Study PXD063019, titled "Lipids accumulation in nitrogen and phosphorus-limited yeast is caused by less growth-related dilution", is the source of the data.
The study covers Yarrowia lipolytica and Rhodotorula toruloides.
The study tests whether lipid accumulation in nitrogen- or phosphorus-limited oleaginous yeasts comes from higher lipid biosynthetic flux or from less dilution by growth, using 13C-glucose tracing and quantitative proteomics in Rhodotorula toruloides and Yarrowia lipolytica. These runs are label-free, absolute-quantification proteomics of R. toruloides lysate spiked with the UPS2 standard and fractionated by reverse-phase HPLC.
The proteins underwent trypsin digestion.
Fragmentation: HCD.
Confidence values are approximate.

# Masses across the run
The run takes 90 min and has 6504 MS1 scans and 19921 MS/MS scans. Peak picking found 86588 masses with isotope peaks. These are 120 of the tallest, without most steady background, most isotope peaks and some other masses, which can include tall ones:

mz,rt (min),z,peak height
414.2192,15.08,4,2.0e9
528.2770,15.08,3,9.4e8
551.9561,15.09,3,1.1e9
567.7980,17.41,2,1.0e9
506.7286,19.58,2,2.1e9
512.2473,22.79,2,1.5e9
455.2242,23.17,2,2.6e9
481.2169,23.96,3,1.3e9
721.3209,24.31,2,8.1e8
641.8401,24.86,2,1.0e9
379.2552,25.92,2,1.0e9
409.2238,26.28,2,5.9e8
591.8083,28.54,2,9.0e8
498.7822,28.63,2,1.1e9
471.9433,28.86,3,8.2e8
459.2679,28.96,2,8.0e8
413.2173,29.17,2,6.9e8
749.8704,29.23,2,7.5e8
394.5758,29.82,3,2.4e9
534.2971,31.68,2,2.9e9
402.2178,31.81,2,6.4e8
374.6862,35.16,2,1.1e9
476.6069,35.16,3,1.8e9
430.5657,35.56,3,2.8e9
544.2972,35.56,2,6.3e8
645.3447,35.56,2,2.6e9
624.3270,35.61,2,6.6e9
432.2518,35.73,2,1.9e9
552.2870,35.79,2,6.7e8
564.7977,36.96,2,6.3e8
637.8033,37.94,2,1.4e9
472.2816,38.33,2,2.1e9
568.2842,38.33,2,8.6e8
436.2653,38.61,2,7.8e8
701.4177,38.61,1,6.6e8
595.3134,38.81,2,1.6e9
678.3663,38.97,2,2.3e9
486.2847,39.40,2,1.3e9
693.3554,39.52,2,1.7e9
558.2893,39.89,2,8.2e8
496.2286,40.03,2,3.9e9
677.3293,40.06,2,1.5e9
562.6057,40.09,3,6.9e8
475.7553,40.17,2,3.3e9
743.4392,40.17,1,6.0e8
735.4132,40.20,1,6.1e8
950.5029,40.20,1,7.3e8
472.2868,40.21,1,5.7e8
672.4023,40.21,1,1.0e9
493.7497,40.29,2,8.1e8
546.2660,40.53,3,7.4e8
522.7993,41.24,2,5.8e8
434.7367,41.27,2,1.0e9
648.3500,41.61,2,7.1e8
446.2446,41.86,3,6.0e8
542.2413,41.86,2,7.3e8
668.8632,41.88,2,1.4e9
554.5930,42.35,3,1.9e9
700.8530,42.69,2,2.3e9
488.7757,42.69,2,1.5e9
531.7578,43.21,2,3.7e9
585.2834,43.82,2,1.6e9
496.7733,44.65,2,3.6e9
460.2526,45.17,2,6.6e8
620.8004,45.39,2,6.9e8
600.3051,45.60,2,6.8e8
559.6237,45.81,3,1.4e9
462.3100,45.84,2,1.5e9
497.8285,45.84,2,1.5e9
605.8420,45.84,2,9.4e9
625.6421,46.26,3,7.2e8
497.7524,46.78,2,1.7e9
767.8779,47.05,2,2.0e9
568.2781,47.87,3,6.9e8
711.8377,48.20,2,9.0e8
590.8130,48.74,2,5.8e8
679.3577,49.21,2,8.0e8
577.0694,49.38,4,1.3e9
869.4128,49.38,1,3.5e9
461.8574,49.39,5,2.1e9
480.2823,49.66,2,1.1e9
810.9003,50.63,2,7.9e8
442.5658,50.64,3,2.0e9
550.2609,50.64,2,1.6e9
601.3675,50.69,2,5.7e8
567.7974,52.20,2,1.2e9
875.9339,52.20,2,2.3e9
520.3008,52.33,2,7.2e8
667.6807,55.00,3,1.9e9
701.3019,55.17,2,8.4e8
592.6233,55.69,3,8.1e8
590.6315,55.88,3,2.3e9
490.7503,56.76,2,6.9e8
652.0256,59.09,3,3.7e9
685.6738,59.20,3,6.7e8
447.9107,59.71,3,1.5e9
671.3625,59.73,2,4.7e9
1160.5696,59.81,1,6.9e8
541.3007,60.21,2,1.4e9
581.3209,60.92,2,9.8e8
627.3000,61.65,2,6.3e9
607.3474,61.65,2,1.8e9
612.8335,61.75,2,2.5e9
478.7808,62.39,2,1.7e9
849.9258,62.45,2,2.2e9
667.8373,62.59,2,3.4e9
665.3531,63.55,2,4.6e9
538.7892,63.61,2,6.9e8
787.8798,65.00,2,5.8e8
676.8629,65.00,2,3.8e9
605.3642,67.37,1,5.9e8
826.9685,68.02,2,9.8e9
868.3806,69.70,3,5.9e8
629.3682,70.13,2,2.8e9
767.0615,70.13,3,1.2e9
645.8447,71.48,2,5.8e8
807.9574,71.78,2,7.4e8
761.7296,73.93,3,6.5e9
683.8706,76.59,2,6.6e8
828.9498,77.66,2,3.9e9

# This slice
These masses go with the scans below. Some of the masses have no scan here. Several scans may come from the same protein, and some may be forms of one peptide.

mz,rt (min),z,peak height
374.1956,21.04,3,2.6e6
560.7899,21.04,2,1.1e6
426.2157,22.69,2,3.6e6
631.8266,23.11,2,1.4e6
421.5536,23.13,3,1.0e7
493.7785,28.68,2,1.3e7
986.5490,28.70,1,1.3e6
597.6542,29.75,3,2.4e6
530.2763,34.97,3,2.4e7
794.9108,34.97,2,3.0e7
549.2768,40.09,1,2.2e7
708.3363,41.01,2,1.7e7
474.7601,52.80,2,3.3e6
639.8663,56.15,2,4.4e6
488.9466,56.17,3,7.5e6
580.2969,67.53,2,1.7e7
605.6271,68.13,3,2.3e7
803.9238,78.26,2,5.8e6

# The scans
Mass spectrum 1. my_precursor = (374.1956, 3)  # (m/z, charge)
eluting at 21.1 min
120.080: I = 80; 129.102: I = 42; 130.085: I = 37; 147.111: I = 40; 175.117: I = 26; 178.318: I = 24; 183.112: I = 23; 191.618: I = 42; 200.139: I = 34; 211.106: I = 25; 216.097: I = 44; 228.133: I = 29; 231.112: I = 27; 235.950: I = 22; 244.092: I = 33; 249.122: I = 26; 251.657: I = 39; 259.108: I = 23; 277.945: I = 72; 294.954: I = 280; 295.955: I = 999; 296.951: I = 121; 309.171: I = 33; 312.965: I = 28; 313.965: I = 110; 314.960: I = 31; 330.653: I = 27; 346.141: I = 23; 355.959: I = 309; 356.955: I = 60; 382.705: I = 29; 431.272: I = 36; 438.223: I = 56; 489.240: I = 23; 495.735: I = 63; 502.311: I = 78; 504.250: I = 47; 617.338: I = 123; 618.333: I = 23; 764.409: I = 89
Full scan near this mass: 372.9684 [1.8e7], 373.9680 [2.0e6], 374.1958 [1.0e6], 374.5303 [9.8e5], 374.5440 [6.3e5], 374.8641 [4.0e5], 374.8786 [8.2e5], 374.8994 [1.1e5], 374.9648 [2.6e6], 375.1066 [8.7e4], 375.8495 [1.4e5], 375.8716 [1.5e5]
Proposed peptide: LNEFDAQRK
P(correct): 0.99
Protein: Splicing factor YJU2 (FGENESH: predicted gene_5.350, A0A0K3CB15)
Labelled peaks: 120.080 [imm(F)], 129.102 [y1-H2O], 130.085 [y1-NH3], 147.111 [y1], 200.139 [a2], 211.106 [b2-NH3], 228.133 [b2], 251.657 [y4++], 309.171 [y5++], 382.705 [y6++], 431.272 [y3], 438.223 [y7-H2O++], 495.735 [y8-NH3++], 502.311 [y4], 504.250 [b4], 617.338 [y5], 764.409 [y6]

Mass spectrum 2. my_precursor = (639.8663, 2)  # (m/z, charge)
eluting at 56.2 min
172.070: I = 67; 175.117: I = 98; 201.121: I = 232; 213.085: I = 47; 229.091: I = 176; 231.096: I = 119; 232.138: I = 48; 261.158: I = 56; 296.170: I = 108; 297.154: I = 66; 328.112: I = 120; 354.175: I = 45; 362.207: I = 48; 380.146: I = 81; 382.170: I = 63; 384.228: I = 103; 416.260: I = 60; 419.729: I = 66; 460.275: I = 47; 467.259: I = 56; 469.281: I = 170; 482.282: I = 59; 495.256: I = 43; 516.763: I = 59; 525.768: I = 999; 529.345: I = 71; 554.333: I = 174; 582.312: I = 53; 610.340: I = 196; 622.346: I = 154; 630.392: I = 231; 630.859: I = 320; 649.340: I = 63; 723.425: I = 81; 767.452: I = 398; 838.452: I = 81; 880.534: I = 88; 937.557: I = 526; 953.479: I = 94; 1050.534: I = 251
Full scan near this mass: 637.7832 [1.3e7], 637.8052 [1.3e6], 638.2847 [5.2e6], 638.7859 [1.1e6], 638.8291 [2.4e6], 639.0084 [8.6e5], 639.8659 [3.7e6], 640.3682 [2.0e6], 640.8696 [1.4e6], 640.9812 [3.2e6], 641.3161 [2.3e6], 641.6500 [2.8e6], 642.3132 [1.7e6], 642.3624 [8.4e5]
Proposed peptide: GNGIGLHTLQLR
P(correct): 0.99
Protein: BY PROTMAP: gi|647394435|emb|CDR35664.1| RHTO0S01e04368g1_1 [Rhodosporidium toruloides] (FGENESH: predicted gene_10.164, A0A0K3CQJ6)
Labelled peaks: 172.070 [b2], 175.117 [y1], 229.091 [b3], 382.170 [b5-NH3], 384.228 [y6++], 416.260 [y3], 460.275 [y8-H2O++], 469.281 [y8++], 495.256 [b6-NH3], 529.345 [y4], 554.333 [y10++], 630.392 [y5], 630.859 [parent-H2O++], 649.340 [b7], 767.452 [y6], 880.534 [y7], 937.557 [y8]

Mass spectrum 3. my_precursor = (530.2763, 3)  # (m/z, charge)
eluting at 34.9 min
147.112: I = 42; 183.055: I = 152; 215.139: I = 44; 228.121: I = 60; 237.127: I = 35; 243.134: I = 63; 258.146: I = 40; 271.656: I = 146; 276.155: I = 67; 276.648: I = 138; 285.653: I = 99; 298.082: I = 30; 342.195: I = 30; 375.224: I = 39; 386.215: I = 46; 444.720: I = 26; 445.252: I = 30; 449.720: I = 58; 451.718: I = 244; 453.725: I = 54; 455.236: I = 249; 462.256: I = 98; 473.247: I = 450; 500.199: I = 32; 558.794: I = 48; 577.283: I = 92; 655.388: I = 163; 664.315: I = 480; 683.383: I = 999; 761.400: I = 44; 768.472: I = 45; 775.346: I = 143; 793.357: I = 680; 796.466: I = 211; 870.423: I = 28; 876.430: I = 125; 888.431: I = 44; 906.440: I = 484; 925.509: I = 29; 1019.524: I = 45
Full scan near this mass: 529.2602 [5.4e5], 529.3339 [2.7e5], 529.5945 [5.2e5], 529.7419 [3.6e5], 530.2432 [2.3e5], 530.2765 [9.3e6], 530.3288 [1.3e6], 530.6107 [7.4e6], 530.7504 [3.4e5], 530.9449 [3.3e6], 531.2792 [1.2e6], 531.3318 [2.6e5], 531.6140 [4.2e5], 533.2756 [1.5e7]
Proposed peptide: RTQSPLLESDSVEK
P(correct): 0.99
Protein: Proteasome subunit alpha type (FGENESH: predicted gene_12.150, A0A061ASZ8)
Labelled peaks: 147.112 [y1], 215.139 [internal LE-CO], 228.121 [b4-H2O++], 237.127 [b4++], 243.134 [internal LE], 258.146 [y2-H2O], 276.155 [y2], 276.648 [b5-H2O++], 285.653 [b5++], 342.195 [b6++], 375.224 [y3], 386.215 [b3], 444.720 [y8-H2O++], 445.252 [a4], 453.725 [y8++], 455.236 [b4-H2O], 462.256 [y4], 473.247 [b4], 558.794 [y10++], 577.283 [y5], 655.388 [a6], 664.315 [y6], 683.383 [b6], 768.472 [a7], 775.346 [y7-H2O], 793.357 [y7], 796.466 [b7], 888.431 [y8-H2O], 906.440 [y8], 925.509 [b8], 1019.524 [y9]

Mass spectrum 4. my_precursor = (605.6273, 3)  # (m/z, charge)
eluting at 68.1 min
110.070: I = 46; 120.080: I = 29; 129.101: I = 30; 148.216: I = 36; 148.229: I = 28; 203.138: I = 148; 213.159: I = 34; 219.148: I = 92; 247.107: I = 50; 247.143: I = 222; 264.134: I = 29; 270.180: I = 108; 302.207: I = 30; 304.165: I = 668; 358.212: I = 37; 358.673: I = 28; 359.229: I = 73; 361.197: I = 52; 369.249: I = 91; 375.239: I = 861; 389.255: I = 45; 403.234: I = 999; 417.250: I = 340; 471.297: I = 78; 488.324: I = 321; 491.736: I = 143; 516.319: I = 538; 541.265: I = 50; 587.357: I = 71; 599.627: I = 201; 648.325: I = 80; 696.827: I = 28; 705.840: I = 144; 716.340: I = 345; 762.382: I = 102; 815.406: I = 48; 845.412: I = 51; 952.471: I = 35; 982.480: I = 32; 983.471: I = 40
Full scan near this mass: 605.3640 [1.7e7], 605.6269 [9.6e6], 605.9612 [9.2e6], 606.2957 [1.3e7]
Proposed peptide: QYLDTLEHVPEEWR
P(correct): 0.99
Protein: SPX domain-domain containing protein (FGENESH: predicted gene_10.197, A0A0K3CIK8)
Labelled peaks: 110.070 [imm(H)], 264.134 [a2], 358.673 [y5++], 361.197 [y2], 491.736 [b8-H2O++], 541.265 [y8++], 599.627 [parent-H2O+++], 648.325 [y10++], 696.827 [y11-H2O++], 705.840 [y11++], 716.340 [y5], 762.382 [y12++], 815.406 [y6], 845.412 [b7-H2O], 952.471 [y7]

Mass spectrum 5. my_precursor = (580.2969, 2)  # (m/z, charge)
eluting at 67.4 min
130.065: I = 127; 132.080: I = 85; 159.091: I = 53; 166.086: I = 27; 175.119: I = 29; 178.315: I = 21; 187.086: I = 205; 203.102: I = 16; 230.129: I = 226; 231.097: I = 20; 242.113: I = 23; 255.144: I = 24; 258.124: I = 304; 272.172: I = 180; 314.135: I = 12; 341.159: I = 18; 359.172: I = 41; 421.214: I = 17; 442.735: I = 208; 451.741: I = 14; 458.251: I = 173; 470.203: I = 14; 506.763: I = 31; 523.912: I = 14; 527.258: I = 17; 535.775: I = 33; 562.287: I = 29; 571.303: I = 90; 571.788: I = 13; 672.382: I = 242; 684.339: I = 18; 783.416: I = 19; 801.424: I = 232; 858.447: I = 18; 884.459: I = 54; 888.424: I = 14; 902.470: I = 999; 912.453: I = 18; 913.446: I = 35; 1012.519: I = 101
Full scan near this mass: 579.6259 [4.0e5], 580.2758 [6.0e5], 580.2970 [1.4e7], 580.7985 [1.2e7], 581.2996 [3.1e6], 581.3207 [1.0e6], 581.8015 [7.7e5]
Proposed peptide: AWTETLWPR
P(correct): 0.99
Protein: BY PROTMAP: gi|647394435|emb|CDR35664.1| RHTO0S01e04368g1_1 [Rhodosporidium toruloides] (FGENESH: predicted gene_10.164, A0A0K3CQJ6)
Labelled peaks: 159.091 [imm(W)], 175.119 [y1], 203.102 [internal TE-CO], 230.129 [a2], 231.097 [internal TE], 255.144 [y2-NH3], 258.124 [b2], 272.172 [y2], 341.159 [b3-H2O], 359.172 [b3], 442.735 [y7-H2O++], 451.741 [y7++], 458.251 [y3], 470.203 [b4-H2O], 535.775 [y8-H2O++], 571.788 [parent-NH3++], 672.382 [y5], 684.339 [b6-H2O], 783.416 [y6-H2O], 801.424 [y6], 884.459 [y7-H2O], 888.424 [b7], 902.470 [y7]

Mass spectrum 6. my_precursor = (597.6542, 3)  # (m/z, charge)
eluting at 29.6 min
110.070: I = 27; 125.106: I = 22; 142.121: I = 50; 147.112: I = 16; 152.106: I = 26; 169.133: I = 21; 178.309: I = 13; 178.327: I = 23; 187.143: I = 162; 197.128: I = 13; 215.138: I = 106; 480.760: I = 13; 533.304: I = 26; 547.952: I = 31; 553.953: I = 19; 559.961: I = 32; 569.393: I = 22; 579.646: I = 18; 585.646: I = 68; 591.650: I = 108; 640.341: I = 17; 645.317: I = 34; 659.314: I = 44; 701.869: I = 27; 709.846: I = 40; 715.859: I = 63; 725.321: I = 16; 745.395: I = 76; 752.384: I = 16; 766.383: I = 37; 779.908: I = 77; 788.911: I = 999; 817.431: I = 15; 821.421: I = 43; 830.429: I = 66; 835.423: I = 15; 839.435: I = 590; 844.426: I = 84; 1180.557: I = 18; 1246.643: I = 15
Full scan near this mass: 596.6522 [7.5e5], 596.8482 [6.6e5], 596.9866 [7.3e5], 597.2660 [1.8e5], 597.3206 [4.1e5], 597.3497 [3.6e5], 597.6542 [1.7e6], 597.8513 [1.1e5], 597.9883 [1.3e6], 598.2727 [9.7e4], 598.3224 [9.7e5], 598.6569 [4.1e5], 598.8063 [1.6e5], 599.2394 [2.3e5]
Proposed peptide: LTSSRP[+15.9949]TAHALNEHIK
P(correct): 0.45
Other possibilities: LTSSRPTAH[+15.9949]ALNEHIK 0.25
Protein: BY PROTMAP: gi|647394435|emb|CDR35664.1| RHTO0S01e04368g1_1 [Rhodosporidium toruloides] (FGENESH: predicted gene_10.164, A0A0K3CQJ6), if the peptide is right
Labelled peaks (top candidate): 110.070 [imm(H)], 147.112 [y1], 187.143 [a2], 197.128 [b2-H2O], 215.138 [b2], 559.961 [y15+++], 591.650 [parent-H2O+++], 640.341 [y5], 745.395 [y13++], 766.383 [b14++], 779.908 [y14-H2O++], 788.911 [y14++], 830.429 [b8], 839.435 [y15++], 1246.643 [y11]

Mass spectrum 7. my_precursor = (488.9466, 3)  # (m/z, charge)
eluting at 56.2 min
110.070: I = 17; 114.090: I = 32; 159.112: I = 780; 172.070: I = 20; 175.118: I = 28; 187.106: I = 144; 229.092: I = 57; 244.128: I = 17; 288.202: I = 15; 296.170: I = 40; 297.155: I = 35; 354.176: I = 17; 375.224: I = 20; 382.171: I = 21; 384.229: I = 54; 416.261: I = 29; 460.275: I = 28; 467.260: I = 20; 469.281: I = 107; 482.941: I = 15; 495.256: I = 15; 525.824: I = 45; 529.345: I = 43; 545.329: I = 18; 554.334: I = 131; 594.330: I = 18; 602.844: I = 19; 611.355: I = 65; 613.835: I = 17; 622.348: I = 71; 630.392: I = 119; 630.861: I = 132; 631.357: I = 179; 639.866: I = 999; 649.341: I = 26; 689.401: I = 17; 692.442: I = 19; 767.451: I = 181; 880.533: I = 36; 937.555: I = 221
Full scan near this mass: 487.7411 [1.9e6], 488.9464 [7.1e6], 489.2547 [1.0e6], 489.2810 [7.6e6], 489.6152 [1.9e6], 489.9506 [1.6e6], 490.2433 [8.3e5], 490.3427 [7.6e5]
Against scan 2, this peptide measures about 186.10 Da heavier. The two peak together, so the shorter may have broken off the longer in the ion source. Recurring here: that scan's y4, y5, y6, y6++, y7, y8, y8++ and y10++.
Proposed peptide: SVGNGIGLHTLQLR
P(correct): 0.99
Protein: BY PROTMAP: gi|647394435|emb|CDR35664.1| RHTO0S01e04368g1_1 [Rhodosporidium toruloides] (FGENESH: predicted gene_10.164, A0A0K3CQJ6)
Labelled peaks: 110.070 [imm(H)], 159.112 [a2], 172.070 [internal GN], 175.118 [y1], 187.106 [b2], 229.092 [internal GNG], 244.128 [b3], 288.202 [y2], 375.224 [y6-H2O++], 384.229 [y6++], 416.261 [y3], 460.275 [y8-H2O++], 469.281 [y8++], 482.941 [parent-H2O+++], 525.824 [y9++], 529.345 [y4], 545.329 [y10-H2O++], 554.334 [y10++], 602.844 [y11-NH3++], 611.355 [y11++], 630.392 [y5], 630.861 [y12-H2O++], 631.357 [y12-NH3++], 639.866 [y12++], 689.401 [y13++], 767.451 [y6], 880.533 [y7], 937.555 [y8]

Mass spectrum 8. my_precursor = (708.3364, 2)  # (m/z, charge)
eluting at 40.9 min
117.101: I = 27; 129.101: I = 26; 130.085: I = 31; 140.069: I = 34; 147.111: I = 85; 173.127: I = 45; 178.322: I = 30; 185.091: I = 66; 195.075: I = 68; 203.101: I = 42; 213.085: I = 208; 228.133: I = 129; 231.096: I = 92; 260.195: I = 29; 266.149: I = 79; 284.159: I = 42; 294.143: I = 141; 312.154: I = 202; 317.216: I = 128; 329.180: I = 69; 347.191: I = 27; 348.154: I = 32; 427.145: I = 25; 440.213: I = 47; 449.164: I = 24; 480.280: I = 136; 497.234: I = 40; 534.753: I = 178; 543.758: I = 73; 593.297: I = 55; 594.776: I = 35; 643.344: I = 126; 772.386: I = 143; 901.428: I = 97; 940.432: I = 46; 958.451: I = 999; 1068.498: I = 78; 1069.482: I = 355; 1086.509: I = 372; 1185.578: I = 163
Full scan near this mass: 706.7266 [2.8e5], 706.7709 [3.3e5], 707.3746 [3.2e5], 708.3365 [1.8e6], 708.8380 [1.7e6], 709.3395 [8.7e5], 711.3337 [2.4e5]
Proposed peptide: ETVQGEEYYGIK
P(correct): 0.99
Protein: Splicing factor YJU2 (FGENESH: predicted gene_5.350, A0A0K3CB15)
Labelled peaks: 129.101 [y1-H2O], 130.085 [y1-NH3], 147.111 [y1], 203.101 [a2], 213.085 [b2-H2O], 228.133 [internal VQ], 231.096 [b2], 260.195 [y2], 312.154 [b3-H2O], 317.216 [y3], 329.180 [internal TVQ], 440.213 [b4-H2O], 480.280 [y4], 497.234 [b5-H2O], 534.753 [y9-H2O++], 543.758 [y9++], 593.297 [y10++], 643.344 [y5], 772.386 [y6], 901.428 [y7], 940.432 [y8-H2O], 958.451 [y8], 1068.498 [y9-H2O], 1069.482 [y9-NH3], 1086.509 [y9], 1185.578 [y10]

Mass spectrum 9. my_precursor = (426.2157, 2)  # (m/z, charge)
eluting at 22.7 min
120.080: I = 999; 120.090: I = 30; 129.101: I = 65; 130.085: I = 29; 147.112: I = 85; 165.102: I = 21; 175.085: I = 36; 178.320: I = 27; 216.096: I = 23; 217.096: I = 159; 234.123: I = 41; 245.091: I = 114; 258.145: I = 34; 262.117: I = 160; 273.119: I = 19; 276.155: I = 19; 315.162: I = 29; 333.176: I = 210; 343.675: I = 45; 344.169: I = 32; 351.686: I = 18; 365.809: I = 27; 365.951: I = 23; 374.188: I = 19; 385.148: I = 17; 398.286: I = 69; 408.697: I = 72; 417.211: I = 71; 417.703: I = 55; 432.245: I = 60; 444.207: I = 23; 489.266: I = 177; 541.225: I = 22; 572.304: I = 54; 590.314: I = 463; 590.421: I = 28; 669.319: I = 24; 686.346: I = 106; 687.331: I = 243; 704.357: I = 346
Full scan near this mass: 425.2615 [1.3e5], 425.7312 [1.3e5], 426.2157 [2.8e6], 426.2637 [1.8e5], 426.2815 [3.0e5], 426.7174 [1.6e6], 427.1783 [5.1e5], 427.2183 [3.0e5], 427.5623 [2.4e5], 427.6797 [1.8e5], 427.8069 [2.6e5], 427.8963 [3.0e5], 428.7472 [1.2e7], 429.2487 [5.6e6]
Proposed peptide: FNTGVGEK
P(correct): 0.99
Protein: Very long-chain fatty acid transport protein (FGENESH: predicted gene_11.200, A0A0K3CLN1)
Labelled peaks: 120.080 [imm(F)], 129.101 [y1-H2O], 130.085 [y1-NH3], 147.112 [y1], 216.096 [internal NT], 234.123 [a2], 245.091 [b2-NH3], 258.145 [y2-H2O], 262.117 [b2], 273.119 [internal NTG], 276.155 [y2], 315.162 [y3-H2O], 333.176 [y3], 343.675 [y7-H2O++], 344.169 [y7-NH3++], 417.211 [parent-H2O++], 417.703 [parent-NH3++], 432.245 [y4], 489.266 [y5], 572.304 [y6-H2O], 590.314 [y6], 686.346 [y7-H2O], 687.331 [y7-NH3], 704.357 [y7]

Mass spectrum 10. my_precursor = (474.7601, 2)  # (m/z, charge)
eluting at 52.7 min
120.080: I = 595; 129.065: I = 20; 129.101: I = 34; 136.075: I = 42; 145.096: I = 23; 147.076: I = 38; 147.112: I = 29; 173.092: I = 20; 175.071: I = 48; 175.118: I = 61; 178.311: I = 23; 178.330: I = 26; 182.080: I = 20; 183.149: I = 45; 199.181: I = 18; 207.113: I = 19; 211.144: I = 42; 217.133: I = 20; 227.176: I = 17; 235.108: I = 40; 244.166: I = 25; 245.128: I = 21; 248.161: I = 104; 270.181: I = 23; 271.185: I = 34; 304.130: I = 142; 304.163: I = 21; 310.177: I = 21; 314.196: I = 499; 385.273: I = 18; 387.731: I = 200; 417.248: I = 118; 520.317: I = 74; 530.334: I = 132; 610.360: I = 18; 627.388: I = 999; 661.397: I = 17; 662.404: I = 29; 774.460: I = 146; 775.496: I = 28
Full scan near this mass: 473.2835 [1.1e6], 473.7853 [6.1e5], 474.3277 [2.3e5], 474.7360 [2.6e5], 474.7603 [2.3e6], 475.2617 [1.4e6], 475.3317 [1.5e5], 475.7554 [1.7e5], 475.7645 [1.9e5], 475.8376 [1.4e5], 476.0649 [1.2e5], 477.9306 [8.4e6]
Proposed peptide: SSFPIIER
P(correct): 0.98
Protein: FGENESH: predicted gene_9.72 protein (FGENESH: predicted gene_9.72, A0A0K3CKB1)
Labelled peaks: 120.080 [imm(F)], 147.076 [a2], 175.071 [b2], 175.118 [y1], 183.149 [internal PI-CO], 199.181 [internal II-CO], 207.113 [internal SF-CO], 211.144 [internal PI], 217.133 [internal FP-CO], 227.176 [internal II], 235.108 [internal SF], 245.128 [internal FP], 304.130 [b3-H2O], 304.163 [y2], 314.196 [y5++], 387.731 [y6++], 417.248 [y3], 530.334 [y4], 610.360 [y5-NH3], 627.388 [y5], 774.460 [y6]

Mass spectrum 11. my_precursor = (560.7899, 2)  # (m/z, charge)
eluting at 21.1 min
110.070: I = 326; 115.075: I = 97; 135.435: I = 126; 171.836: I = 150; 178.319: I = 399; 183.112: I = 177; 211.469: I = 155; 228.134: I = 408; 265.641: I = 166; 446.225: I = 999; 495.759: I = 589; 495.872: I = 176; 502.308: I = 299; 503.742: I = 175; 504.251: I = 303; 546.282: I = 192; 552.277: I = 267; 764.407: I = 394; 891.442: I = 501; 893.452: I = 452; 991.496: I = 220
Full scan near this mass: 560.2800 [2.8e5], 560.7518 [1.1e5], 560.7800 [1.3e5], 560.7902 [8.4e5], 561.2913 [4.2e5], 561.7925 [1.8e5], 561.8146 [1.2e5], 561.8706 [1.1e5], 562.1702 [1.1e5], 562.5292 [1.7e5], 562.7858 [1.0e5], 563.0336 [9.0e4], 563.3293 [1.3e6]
Same neutral mass as scan 1, in a different charge state and at about the same time. The peaks in common include scan 1's b2, b4, y4 and y6.
Proposed peptide: LNEFDAQRK
P(correct): 0.99
Protein: Splicing factor YJU2 (FGENESH: predicted gene_5.350, A0A0K3CB15)
Labelled peaks: 228.134 [b2], 502.308 [y4], 504.251 [b4], 552.277 [parent-NH3++], 764.407 [y6], 893.452 [y7]

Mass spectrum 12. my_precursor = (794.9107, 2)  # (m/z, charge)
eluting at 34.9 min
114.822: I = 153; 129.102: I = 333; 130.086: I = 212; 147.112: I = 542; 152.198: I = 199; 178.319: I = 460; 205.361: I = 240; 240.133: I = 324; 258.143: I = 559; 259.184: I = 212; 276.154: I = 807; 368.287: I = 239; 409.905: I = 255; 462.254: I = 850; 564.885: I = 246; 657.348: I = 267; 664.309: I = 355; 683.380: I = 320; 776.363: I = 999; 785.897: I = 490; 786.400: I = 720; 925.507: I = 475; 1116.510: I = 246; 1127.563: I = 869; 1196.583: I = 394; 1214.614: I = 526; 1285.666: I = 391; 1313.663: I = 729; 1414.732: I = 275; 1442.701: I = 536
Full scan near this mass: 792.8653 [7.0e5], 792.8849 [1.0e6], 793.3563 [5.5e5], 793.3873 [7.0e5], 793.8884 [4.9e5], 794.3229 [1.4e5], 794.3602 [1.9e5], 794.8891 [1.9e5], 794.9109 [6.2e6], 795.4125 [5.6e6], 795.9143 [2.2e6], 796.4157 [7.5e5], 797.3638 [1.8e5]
The same neutral mass as scan 3, at another charge and at about the same time. Shared peaks include that scan's b6, b8, y1, y2, y4 and y6.
Proposed peptide: RTQSPLLESDSVEK
P(correct): 0.90
Protein: Proteasome subunit alpha type (FGENESH: predicted gene_12.150, A0A061ASZ8)
Labelled peaks: 129.102 [y1-H2O], 130.086 [y1-NH3], 147.112 [y1], 258.143 [y2-H2O], 276.154 [y2], 462.254 [y4], 664.309 [y6], 683.380 [b6], 785.897 [parent-H2O++], 786.400 [parent-NH3++], 925.507 [b8], 1127.563 [b10], 1196.583 [b11-H2O], 1285.666 [a12], 1313.663 [b12], 1442.701 [b13]

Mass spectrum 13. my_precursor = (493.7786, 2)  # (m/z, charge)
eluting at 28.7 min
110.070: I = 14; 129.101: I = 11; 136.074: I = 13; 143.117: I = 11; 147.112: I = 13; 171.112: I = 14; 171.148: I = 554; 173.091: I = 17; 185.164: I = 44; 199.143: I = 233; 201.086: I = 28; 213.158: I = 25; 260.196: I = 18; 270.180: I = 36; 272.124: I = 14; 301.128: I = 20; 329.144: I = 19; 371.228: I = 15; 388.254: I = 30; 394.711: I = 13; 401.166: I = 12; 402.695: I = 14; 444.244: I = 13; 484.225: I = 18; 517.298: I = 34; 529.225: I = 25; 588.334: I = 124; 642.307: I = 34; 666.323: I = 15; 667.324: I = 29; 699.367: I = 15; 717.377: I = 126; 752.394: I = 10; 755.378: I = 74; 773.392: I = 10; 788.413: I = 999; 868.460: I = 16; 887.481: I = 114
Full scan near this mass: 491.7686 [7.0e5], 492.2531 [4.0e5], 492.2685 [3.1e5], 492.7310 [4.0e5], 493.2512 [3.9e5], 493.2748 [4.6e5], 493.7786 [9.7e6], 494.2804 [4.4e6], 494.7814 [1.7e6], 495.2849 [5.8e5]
Proposed peptide: VVAEAEQLK
P(correct): 0.99
Protein: FGENESH: predicted gene_2.1 protein (FGENESH: predicted gene_2.1, A0A0K3CCS8)
Labelled peaks: 129.101 [y1-H2O], 143.117 [internal VA-CO], 147.112 [y1], 171.112 [internal VA], 171.148 [a2], 173.091 [internal AE-CO], 199.143 [b2], 201.086 [internal AE], 260.196 [y2], 270.180 [b3], 272.124 [internal AEA], 329.144 [internal AEQ], 371.228 [y3-NH3], 388.254 [y3], 394.711 [y7++], 401.166 [internal AEAE], 444.244 [y8++], 517.298 [y4], 588.334 [y5], 699.367 [y6-H2O], 717.377 [y6], 788.413 [y7], 887.481 [y8]

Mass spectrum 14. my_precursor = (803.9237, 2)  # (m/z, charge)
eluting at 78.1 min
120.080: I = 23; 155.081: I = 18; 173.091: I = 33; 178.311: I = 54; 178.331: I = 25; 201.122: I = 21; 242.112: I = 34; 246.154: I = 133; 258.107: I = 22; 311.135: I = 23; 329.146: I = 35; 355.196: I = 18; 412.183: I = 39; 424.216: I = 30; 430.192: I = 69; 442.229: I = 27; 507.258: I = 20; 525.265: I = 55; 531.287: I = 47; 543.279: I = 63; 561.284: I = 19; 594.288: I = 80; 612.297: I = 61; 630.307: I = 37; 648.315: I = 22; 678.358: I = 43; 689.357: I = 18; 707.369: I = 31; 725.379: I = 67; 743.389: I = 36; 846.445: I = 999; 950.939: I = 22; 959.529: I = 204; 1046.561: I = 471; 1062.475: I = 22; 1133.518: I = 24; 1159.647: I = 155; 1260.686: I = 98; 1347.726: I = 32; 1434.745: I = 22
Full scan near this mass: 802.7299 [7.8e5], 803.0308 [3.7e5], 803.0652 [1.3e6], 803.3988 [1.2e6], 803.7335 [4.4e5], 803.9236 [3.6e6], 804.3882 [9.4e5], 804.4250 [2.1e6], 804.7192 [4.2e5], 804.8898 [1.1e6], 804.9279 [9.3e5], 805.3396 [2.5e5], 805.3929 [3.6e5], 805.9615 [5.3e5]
Proposed peptide: ATSSTLSLPAFGLDAR
P(correct): 0.99
Protein: Uncharacterized protein (FGENESH: predicted gene_1.444, A0A0K3C6W4)
Labelled peaks: 120.080 [imm(F)], 155.081 [b2-H2O], 173.091 [b2], 201.122 [internal LS], 242.112 [b3-H2O], 246.154 [y2], 329.146 [b4-H2O], 430.192 [b5-H2O], 531.287 [y5], 543.279 [b6-H2O], 561.284 [b6], 630.307 [b7-H2O], 648.315 [b7], 678.358 [y6], 743.389 [b8-H2O], 846.445 [y8], 959.529 [y9], 1046.561 [y10], 1159.647 [y11], 1260.686 [y12], 1347.726 [y13], 1434.745 [y14]

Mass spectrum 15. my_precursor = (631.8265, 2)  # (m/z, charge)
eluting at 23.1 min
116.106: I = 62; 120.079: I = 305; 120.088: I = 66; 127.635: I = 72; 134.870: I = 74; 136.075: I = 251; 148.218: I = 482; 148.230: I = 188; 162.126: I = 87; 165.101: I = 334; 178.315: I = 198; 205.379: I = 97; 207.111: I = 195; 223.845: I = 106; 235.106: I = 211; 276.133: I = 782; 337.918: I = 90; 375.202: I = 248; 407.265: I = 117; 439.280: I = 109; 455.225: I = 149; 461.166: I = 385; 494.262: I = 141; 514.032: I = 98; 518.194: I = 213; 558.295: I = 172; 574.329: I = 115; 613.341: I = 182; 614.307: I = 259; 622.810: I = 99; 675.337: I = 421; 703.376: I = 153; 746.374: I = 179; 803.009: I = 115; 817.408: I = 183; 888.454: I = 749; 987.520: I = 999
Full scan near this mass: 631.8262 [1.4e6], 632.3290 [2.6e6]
Proposed peptide: FQVANEEAARK
P(correct): 0.99
Protein: SPX domain-domain containing protein (FGENESH: predicted gene_10.197, A0A0K3CIK8)
Labelled peaks: 120.079 [imm(F)], 276.133 [b2], 375.202 [b3], 494.262 [y9++], 558.295 [y10++], 574.329 [y5], 703.376 [y6], 817.408 [y7], 888.454 [y8], 987.520 [y9]

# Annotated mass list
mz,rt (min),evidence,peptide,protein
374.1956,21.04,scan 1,LNEFDAQRK,Splicing factor YJU2 (A0A0K3CB15)
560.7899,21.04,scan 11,LNEFDAQRK,Splicing factor YJU2 (A0A0K3CB15)
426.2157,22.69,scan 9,FNTGVGEK,Very long-chain fatty acid transport protein (A0A0K3CLN1)
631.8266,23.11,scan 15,FQVANEEAARK,SPX domain-domain containing protein (A0A0K3CIK8)
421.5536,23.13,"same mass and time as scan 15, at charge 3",FQVANEEAARK,SPX domain-domain containing protein (A0A0K3CIK8)
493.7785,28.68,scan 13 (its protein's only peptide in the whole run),VVAEAEQLK,FGENESH: predicted gene_2.1 protein (A0A0K3CCS8) (rests on one peptide)
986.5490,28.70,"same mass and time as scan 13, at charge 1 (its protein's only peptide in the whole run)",VVAEAEQLK,FGENESH: predicted gene_2.1 protein (A0A0K3CCS8) (rests on one peptide)
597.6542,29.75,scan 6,LTSSRP[+15.9949]TAHALNEHIK (only a guess),"BY PROTMAP: gi|647394435|emb|CDR35664.1| RHTO0S01e04368g1_1 [Rhodosporidium toruloides] (A0A0K3CQJ6), if the peptide is right"
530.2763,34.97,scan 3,RTQSPLLESDSVEK,Proteasome subunit alpha type (A0A061ASZ8)
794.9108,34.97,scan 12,RTQSPLLESDSVEK,Proteasome subunit alpha type (A0A061ASZ8)
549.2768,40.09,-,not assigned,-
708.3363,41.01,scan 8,ETVQGEEYYGIK,Splicing factor YJU2 (A0A0K3CB15)
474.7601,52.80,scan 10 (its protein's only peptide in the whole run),SSFPIIER,FGENESH: predicted gene_9.72 protein (A0A0K3CKB1) (rests on one peptide)
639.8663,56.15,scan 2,GNGIGLHTLQLR,BY PROTMAP: gi|647394435|emb|CDR35664.1| RHTO0S01e04368g1_1 [Rhodosporidium toruloides] (A0A0K3CQJ6)
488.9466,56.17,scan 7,SVGNGIGLHTLQLR,BY PROTMAP: gi|647394435|emb|CDR35664.1| RHTO0S01e04368g1_1 [Rhodosporidium toruloides] (A0A0K3CQJ6)
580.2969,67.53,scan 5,AWTETLWPR,BY PROTMAP: gi|647394435|emb|CDR35664.1| RHTO0S01e04368g1_1 [Rhodosporidium toruloides] (A0A0K3CQJ6)
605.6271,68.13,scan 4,QYLDTLEHVPEEWR,SPX domain-domain containing protein (A0A0K3CIK8)
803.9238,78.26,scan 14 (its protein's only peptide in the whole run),ATSSTLSLPAFGLDAR,Uncharacterized protein (A0A0K3C6W4) (rests on one peptide)

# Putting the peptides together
- Scans 1, 8 and 11: 2 peptides of Splicing factor YJU2 (FGENESH: predicted gene_5.350, A0A0K3CB15). These scans cover residues 61-72 and 194-202 of its 323 residues.
- Scans 2, 5 and 7: 3 peptides of BY PROTMAP: gi|647394435|emb|CDR35664.1| RHTO0S01e04368g1_1 [Rhodosporidium toruloides] (FGENESH: predicted gene_10.164, A0A0K3CQJ6). These scans cover residues 313-326 and 461-469 of its 839 residues. Scan 6 may belong here too.
- Scans 4 and 15: 2 peptides of SPX domain-domain containing protein (FGENESH: predicted gene_10.197, A0A0K3CIK8). These scans cover residues 6-19 and 570-580 of its 755 residues.